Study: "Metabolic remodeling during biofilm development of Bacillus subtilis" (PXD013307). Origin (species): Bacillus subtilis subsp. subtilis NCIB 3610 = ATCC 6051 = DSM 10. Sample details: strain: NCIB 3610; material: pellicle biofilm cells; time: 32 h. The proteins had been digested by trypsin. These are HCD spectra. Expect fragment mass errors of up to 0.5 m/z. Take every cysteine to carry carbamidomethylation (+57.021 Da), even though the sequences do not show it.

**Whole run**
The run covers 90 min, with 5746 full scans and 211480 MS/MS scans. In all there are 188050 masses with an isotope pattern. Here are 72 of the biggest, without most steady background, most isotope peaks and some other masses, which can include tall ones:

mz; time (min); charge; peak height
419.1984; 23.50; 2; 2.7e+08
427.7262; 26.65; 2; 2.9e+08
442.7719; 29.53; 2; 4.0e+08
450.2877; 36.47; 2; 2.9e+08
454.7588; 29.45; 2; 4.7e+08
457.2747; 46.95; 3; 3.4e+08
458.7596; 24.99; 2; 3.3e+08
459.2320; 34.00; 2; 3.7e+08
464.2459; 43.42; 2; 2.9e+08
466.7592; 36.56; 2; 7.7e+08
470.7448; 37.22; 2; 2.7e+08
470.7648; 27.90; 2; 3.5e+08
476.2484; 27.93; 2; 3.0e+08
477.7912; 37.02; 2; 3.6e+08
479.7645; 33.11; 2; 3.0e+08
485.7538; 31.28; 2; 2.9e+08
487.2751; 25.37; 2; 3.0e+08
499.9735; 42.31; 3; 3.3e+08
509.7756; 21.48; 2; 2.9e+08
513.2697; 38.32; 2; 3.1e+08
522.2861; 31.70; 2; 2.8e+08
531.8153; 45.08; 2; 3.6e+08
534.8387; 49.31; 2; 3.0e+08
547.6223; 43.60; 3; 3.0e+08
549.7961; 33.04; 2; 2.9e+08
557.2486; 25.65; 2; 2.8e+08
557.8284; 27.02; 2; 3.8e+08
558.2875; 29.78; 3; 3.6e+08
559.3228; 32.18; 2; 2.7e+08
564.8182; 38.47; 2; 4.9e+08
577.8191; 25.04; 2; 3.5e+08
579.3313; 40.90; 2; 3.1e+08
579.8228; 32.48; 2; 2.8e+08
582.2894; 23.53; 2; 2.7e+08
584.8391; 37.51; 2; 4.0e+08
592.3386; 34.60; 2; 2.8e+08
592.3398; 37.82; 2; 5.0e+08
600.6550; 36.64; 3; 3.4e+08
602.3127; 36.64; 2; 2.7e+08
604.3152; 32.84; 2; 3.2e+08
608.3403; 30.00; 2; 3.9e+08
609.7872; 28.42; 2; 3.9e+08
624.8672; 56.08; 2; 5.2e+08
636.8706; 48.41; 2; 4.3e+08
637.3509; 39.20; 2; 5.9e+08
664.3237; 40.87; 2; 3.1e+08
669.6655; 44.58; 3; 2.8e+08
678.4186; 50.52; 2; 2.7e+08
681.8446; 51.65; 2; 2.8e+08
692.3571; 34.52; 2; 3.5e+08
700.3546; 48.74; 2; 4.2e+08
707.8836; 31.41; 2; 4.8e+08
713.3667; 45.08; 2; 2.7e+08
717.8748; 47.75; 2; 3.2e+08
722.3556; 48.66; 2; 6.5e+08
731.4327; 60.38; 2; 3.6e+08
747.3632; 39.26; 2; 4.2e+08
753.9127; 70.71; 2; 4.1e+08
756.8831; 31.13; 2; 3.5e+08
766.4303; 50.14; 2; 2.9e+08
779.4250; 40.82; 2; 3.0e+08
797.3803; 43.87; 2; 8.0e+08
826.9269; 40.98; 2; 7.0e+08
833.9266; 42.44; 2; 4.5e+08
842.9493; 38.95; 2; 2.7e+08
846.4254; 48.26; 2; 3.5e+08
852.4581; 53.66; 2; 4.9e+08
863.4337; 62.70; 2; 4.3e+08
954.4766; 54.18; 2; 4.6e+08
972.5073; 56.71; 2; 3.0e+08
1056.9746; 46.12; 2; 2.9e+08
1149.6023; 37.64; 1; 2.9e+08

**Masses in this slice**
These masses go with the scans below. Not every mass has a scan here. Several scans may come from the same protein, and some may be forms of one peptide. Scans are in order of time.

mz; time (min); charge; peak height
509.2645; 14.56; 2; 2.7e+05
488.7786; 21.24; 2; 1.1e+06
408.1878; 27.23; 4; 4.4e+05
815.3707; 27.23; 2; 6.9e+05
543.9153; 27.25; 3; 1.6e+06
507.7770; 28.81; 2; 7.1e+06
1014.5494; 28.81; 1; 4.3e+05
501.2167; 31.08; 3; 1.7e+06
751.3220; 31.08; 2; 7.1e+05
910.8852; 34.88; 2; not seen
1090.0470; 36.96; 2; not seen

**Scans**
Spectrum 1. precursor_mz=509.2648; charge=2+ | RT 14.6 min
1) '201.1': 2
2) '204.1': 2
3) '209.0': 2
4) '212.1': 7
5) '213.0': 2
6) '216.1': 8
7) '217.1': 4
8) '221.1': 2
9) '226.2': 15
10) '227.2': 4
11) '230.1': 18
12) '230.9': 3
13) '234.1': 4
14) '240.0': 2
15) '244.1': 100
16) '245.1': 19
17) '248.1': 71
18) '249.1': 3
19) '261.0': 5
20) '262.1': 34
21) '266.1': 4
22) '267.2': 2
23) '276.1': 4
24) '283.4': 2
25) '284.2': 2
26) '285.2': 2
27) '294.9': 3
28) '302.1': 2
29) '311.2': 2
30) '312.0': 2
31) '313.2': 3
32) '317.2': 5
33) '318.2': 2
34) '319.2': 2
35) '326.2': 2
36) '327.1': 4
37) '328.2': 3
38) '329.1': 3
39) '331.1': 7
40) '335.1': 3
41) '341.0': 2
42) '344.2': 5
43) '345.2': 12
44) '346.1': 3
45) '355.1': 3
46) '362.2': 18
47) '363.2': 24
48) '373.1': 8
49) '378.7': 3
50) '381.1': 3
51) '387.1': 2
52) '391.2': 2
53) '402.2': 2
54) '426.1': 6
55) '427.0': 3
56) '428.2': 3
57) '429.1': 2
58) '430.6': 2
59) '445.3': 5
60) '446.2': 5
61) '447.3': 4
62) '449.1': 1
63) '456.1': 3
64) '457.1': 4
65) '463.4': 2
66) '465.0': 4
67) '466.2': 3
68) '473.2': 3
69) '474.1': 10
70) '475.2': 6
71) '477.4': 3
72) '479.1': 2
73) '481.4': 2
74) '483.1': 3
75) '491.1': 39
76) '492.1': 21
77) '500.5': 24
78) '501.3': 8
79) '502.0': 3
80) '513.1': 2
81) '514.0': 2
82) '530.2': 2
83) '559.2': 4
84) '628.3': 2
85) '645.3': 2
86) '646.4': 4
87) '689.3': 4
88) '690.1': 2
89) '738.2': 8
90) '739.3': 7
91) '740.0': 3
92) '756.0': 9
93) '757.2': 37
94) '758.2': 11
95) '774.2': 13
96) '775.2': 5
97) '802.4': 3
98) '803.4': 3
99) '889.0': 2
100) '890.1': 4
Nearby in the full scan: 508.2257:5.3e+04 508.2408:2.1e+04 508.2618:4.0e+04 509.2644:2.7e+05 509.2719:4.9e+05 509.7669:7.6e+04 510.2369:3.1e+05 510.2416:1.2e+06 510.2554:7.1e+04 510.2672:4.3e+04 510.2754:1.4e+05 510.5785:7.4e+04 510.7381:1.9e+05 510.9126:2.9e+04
Call: QSIDSKDPK
Conf.: very likely, 90%
Peaks accounted for: b2 216.1; y2-H2O 226.2; y2 244.1; b3-NH3 312.0; y6 2+ 345.2; b4-H2O 426.1; precursor-H2O 2+ 500.5; b5-H2O 513.1; y6 689.3; y6 13C 690.1; b7 774.2; b7 13C 775.2; y7 802.4

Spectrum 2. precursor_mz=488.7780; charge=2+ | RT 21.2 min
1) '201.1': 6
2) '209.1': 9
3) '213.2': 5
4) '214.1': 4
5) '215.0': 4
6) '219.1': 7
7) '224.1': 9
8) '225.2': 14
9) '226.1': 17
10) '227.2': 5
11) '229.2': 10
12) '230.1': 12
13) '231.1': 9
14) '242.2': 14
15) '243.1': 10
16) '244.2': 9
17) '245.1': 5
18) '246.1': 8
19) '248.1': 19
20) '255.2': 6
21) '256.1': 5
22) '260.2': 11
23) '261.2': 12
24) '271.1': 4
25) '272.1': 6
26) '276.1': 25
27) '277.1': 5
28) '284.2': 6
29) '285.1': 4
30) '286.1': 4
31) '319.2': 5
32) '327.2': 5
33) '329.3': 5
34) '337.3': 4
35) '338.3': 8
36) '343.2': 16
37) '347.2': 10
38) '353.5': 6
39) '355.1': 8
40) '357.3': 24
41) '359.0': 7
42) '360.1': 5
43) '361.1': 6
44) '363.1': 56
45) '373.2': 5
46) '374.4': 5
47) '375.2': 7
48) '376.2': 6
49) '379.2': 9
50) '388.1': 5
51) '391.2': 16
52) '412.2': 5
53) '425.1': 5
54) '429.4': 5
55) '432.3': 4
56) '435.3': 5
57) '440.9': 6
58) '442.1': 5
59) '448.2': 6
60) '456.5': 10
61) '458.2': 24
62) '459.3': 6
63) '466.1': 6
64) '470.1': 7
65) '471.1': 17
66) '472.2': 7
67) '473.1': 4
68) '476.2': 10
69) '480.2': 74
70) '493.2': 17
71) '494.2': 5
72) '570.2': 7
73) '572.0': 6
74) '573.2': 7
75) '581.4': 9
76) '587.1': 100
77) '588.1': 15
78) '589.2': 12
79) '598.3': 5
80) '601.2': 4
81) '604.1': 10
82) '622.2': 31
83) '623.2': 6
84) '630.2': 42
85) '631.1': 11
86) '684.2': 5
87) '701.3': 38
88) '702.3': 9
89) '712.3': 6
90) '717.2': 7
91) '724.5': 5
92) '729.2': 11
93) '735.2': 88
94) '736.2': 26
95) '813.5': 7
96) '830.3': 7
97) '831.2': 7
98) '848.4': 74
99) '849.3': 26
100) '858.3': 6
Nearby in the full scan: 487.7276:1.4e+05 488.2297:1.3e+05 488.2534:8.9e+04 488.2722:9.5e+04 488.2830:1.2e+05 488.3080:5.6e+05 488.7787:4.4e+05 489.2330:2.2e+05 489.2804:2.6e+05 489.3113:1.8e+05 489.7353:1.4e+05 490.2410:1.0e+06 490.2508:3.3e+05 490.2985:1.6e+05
Call: KLIENMTK
Conf.: near certain, 99%
Peaks accounted for: b2-H2O 224.1; b2-NH3 225.2; b2 242.2; y2 248.1; a3 327.2; b3-H2O 337.3; b3-NH3 338.3; b3 355.1; y3-H2O 361.1; y3 379.2; y4-NH3 476.2; y4 493.2; y4 13C 494.2; b5-NH3 581.4; b5 598.3; y5 622.2; y5 13C 623.2; b6-NH3 712.3; b6 729.2; y6 735.2; y6 13C 736.2; y7 848.4; y7 13C 849.3

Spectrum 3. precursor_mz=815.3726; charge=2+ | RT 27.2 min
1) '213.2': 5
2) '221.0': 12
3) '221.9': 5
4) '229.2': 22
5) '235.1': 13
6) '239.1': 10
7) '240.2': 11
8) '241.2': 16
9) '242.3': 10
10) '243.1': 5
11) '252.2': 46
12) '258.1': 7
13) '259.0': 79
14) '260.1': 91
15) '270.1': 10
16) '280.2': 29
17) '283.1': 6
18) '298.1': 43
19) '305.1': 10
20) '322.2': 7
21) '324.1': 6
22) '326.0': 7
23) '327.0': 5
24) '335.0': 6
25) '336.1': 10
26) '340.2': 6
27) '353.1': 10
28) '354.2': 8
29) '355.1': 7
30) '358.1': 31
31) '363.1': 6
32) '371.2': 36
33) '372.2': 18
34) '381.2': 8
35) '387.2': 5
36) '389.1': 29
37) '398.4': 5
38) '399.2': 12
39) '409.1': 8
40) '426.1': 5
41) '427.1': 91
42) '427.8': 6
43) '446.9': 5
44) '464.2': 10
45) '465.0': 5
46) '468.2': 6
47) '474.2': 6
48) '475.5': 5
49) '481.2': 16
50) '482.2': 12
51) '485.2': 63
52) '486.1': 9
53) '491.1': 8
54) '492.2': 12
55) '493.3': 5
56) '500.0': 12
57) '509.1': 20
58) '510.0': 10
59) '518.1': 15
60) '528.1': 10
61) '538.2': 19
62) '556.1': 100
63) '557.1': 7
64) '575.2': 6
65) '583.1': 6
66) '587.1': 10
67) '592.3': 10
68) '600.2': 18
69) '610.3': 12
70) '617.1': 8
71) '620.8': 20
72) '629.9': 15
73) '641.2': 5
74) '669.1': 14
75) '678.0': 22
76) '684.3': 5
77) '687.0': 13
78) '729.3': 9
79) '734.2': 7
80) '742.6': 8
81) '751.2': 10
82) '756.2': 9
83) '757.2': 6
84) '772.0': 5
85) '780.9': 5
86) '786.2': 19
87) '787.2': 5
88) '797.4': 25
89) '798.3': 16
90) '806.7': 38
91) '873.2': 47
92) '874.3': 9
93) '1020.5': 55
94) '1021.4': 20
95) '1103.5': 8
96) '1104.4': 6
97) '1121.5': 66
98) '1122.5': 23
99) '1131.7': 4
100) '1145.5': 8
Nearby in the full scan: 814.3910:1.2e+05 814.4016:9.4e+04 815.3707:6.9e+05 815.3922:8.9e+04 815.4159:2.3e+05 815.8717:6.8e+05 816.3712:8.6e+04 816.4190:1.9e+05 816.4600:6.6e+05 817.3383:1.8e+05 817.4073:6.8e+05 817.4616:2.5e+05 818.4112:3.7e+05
Call: KENHTFSGEDYFR
Conf.: near certain, 99%
Peaks accounted for: b2-H2O 240.2; b2-NH3 241.2; b2 258.1; y2-NH3 305.1; y2 322.2; y3-NH3 468.2; a4 481.2; y3 485.2; y3 13C 486.1; b4-H2O 491.1; b4-NH3 492.2; b4-NH3 13C 493.3; b4 509.1; y4-NH3 583.1; b5-H2O 592.3; y4 600.2; b5 610.3; y10 2+ 629.9; y11 2+ 687.0; y5 729.3; y12 2+ 751.2; y6 786.2; y6 13C 787.2; precursor-H2O 2+ 806.7; y7 873.2; y7 13C 874.3; y8 1020.5; y8 13C 1021.4; y9 1121.5; y9 13C 1122.5; b10 1145.5

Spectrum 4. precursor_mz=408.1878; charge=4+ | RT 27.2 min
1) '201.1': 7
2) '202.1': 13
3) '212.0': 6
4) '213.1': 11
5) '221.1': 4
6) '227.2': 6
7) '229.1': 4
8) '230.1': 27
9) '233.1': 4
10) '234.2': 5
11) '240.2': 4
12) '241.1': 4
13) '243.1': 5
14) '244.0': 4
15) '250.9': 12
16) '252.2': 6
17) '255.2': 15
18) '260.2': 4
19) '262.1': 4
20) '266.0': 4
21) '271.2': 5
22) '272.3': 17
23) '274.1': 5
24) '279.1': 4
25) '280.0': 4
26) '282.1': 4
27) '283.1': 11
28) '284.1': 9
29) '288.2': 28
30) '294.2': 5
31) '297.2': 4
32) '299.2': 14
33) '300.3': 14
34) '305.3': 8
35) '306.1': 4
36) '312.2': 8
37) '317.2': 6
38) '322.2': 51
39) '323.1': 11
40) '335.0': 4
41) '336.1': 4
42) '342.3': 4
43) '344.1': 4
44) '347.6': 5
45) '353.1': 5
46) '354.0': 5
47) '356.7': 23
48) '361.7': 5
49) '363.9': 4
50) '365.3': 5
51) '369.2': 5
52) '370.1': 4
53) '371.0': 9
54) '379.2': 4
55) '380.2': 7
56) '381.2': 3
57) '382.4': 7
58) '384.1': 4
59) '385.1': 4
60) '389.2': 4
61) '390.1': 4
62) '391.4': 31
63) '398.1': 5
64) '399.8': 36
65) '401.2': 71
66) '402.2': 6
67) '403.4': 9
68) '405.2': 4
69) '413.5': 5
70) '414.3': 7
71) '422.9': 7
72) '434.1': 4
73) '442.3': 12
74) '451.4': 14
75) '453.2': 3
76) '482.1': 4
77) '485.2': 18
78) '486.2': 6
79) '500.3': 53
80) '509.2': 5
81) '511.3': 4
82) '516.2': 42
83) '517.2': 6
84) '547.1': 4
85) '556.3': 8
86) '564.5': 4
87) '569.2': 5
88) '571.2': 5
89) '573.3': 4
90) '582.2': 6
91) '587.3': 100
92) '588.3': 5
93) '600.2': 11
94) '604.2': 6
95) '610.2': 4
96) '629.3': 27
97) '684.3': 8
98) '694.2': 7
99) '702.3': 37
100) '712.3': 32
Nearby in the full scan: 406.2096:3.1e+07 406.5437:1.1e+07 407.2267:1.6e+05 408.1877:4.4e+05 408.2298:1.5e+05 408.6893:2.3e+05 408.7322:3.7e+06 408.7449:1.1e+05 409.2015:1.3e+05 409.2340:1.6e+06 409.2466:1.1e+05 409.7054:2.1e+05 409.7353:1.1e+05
Same neutral mass as scan 3, in a different charge state and at about the same time. Shared peaks include scan 3's b4, b5, y2, y3 and y4.
Call: KENHTFSGEDYFR
Conf.: near certain, 99%
Peaks accounted for: a2 230.1; b4 2+ 255.2; y2 322.2; b8-H2O 2+ 442.3; b8 2+ 451.4; y3 485.2; y3 13C 486.2; b4 509.2; b9 2+ 516.2; y4 600.2; b5 610.2

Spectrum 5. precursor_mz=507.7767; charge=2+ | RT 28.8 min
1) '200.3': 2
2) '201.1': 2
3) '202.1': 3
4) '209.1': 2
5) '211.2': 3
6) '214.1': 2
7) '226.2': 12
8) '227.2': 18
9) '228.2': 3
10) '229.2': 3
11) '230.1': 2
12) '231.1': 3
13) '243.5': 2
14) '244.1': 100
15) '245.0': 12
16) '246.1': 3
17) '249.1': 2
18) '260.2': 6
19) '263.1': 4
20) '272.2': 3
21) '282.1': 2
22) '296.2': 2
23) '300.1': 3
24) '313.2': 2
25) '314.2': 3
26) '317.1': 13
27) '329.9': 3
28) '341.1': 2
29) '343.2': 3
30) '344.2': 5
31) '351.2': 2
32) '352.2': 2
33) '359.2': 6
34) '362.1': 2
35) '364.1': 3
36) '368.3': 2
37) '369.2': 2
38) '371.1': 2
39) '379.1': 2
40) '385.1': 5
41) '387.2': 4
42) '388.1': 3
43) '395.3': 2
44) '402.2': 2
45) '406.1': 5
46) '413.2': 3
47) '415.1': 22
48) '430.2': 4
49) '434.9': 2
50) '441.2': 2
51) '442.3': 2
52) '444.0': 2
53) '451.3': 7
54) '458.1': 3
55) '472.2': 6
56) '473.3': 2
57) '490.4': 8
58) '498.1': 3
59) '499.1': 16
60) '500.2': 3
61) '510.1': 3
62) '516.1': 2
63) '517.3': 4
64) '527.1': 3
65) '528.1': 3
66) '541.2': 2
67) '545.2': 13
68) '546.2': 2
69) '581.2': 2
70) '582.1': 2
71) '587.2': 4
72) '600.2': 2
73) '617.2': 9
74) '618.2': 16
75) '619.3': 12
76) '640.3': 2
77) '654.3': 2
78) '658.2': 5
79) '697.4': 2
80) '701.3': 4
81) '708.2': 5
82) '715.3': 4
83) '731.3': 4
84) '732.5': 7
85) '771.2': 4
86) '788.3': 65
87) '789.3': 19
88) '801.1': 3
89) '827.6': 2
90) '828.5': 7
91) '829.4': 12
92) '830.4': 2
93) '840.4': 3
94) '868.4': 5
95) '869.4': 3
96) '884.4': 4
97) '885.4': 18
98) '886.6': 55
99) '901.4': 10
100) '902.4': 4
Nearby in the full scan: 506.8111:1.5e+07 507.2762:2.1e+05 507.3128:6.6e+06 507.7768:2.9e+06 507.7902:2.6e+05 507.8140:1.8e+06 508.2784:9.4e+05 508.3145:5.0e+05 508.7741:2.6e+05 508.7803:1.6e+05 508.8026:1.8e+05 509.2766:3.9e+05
Call: LISNDLDPK
Conf.: near certain, 99%
Peaks accounted for: b2-H2O 209.1; y2-H2O 226.2; b2 227.2; y2 244.1; b3 314.2; y3-H2O 341.1; y3 359.2; y4 472.2; y4 13C 473.3; y5 587.2; y6 701.3; y7 788.3; y7 13C 789.3; b8 868.4; b8 13C 869.4; y8-NH3 884.4; y8 901.4; y8 13C 902.4

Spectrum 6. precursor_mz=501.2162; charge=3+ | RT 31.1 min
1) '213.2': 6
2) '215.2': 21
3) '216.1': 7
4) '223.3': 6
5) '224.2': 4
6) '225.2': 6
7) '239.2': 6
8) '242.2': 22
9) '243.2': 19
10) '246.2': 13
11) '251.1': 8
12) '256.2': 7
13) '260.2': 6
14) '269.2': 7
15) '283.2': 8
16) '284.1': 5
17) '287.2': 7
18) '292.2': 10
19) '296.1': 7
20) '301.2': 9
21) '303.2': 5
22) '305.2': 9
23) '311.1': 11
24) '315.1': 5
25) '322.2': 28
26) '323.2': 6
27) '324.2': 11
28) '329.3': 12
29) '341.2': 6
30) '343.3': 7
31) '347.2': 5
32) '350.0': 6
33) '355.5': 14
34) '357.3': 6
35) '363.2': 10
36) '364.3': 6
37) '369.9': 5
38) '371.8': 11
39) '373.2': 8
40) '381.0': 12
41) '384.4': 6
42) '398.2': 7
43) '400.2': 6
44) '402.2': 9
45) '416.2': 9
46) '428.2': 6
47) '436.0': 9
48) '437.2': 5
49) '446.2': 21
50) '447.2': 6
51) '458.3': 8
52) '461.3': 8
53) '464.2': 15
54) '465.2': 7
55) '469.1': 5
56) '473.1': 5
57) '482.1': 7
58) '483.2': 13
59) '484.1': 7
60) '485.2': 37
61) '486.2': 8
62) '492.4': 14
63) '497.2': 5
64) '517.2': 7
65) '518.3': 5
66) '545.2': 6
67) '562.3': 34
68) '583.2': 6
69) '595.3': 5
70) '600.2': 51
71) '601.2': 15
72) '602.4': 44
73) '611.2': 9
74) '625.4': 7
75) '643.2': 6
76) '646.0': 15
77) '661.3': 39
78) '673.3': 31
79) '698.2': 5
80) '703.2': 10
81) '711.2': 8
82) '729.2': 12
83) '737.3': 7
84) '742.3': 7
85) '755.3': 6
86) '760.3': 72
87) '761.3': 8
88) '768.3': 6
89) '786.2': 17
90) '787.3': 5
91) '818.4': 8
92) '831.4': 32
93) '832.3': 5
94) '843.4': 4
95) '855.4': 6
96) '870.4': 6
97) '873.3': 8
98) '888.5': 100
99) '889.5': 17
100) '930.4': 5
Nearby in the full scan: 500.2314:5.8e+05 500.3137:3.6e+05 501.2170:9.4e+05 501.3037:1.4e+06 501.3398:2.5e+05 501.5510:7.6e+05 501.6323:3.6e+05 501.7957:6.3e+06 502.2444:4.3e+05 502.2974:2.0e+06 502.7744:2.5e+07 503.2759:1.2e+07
Compared with scan 4, this peptide measures about 128.10 Da lighter. The peaks in common include that scan's y2, y3 and y4. Shifted by that mass: scan 4's b4 to 381.0 (b3 here), b5 to 482.1 (b4 here).
Call: ENHTFSGEDYFR
Conf.: near certain, 99%
Peaks accounted for: y2 322.2; b3 381.0; b4-H2O 464.2; b4 482.1; y3 485.2; y3 13C 486.2; y4 600.2; b5-H2O 611.2; y5 729.2; y6 786.2; y6 13C 787.3; y7 873.3

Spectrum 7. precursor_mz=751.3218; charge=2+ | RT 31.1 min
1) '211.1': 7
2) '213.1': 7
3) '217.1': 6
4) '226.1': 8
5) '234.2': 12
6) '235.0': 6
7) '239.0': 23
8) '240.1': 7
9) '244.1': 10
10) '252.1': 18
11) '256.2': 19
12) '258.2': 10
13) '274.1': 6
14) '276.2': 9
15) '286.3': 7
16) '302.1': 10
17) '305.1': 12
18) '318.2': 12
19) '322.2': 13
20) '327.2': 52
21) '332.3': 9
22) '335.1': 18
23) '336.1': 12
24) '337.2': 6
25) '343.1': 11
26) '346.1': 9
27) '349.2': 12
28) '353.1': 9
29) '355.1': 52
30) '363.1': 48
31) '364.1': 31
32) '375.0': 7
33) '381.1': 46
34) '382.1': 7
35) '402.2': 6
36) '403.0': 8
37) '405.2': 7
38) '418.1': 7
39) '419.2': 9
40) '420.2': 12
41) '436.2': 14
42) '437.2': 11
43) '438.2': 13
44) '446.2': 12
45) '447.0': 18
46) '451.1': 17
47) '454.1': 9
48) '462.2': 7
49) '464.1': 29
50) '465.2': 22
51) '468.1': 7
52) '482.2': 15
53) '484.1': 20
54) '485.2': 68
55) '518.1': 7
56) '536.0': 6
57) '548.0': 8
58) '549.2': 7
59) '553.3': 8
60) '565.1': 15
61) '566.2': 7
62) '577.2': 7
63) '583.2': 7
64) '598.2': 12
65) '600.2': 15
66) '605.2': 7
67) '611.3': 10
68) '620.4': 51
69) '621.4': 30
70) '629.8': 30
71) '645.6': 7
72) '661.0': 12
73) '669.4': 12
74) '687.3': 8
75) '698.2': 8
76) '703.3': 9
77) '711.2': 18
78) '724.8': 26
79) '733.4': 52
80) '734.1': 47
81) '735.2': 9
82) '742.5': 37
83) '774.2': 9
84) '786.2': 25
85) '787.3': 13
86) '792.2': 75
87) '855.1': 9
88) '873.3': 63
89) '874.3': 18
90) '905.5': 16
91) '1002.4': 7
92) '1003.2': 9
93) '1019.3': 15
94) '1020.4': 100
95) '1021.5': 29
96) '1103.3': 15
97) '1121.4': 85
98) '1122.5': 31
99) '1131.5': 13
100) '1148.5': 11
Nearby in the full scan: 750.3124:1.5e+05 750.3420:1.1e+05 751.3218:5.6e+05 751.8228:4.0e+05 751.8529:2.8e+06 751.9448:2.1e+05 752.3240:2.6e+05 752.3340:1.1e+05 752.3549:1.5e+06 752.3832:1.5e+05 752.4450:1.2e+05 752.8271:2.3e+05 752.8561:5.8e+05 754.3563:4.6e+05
The same neutral mass as scan 6, in a different charge state and at about the same time. Recurring here: that scan's b3, b4, y2, y3, y4, y6 and y7.
Call: ENHTFSGEDYFR
Conf.: near certain, 99%
Peaks accounted for: b2-H2O 226.1; b2 244.1; y2-NH3 305.1; y2 322.2; a3 353.1; b3-H2O 363.1; b3 381.1; b3 13C 382.1; a4 454.1; b4-H2O 464.1; y3-NH3 468.1; b4 482.2; y3 485.2; y4-NH3 583.2; y4 600.2; y10 2+ 629.8; b6-H2O 698.2; precursor-H2O 2+ 742.5; y6 786.2; y6 13C 787.3; y7 873.3; y7 13C 874.3; y8-H2O 1002.4; y8 1020.4; y8 13C 1021.5; y9 1121.4; y9 13C 1122.5

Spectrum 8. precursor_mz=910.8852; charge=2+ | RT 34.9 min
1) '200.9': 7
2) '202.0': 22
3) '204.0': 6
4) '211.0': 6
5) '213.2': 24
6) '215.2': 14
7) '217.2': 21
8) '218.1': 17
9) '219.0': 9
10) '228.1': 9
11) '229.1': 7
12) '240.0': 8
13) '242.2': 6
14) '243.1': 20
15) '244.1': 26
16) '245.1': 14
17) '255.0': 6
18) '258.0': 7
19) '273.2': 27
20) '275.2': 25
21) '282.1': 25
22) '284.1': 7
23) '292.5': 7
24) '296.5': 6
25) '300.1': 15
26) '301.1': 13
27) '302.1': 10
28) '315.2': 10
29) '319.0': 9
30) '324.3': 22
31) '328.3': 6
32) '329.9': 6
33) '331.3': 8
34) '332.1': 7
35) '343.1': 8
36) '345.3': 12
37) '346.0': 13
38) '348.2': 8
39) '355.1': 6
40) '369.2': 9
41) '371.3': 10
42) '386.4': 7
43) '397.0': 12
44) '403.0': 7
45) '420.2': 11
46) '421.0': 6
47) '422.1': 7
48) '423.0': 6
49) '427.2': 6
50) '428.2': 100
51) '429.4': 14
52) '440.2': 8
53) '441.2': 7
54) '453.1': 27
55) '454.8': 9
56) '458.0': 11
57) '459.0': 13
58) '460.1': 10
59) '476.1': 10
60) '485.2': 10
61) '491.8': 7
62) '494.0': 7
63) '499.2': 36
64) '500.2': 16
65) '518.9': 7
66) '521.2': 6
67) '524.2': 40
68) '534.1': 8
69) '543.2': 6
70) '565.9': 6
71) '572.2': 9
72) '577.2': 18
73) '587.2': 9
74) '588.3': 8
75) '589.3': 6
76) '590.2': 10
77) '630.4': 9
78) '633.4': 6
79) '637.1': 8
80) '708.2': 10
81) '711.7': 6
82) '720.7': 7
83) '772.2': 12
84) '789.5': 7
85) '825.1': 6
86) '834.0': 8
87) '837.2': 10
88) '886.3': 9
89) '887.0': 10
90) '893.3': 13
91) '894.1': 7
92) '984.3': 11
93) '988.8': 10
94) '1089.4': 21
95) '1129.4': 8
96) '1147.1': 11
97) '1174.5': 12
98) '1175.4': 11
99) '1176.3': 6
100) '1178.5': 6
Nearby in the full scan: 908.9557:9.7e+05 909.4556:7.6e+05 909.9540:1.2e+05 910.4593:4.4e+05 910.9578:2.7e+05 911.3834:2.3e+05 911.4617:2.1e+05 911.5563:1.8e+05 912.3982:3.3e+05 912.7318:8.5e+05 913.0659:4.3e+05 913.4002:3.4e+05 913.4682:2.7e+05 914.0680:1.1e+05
Call: unassigned

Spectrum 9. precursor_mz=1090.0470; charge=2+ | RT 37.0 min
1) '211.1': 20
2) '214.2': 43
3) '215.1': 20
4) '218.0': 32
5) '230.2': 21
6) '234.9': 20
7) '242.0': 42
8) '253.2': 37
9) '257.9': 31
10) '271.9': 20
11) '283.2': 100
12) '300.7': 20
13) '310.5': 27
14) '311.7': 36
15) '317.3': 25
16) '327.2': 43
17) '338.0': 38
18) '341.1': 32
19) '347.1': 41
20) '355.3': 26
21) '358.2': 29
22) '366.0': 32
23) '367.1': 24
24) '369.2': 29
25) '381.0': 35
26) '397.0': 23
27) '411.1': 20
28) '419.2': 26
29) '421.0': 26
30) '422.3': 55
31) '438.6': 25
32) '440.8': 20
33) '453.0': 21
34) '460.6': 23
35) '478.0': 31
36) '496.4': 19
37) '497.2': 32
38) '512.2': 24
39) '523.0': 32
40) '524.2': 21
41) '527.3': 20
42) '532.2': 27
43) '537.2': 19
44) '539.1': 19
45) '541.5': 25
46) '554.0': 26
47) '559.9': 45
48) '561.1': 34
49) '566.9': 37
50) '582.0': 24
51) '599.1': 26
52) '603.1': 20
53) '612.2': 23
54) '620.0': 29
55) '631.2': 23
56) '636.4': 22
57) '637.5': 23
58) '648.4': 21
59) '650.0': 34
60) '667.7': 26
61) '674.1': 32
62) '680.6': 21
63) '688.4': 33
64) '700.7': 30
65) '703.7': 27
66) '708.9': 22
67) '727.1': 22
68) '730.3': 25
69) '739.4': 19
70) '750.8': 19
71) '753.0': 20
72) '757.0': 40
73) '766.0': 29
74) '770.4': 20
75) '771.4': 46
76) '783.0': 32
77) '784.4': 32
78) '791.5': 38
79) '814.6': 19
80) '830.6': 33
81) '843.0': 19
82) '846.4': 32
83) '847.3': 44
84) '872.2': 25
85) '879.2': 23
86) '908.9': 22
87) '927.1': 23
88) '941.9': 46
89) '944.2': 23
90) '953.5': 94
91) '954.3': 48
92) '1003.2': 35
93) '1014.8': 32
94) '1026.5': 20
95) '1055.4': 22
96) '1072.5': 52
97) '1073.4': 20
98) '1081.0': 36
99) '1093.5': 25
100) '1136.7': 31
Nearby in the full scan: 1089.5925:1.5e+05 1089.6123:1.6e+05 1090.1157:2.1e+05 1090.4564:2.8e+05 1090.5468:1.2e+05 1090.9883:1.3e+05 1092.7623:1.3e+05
Call: unknown

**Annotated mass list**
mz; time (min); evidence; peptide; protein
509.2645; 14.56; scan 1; QSIDSKDPK; sdpC
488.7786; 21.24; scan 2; KLIENMTK; sdpC
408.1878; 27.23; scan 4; KENHTFSGEDYFR; sdpC
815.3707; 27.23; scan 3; KENHTFSGEDYFR; sdpC
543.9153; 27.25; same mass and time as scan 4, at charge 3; KENHTFSGEDYFR; sdpC
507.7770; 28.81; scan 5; LISNDLDPK; sdpC
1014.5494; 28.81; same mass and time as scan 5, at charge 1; LISNDLDPK; sdpC
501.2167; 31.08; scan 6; ENHTFSGEDYFR; sdpC
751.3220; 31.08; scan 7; ENHTFSGEDYFR; sdpC
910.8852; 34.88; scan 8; not assigned; -
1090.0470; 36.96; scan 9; not assigned; -

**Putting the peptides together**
- Scans 1, 2, 3, 4, 5, 6 and 7: 5 peptides of Sporulation delaying protein C (sdpC, O34344). These scans cover residues 33-45, 57-65 and 99-115 of its 203 residues.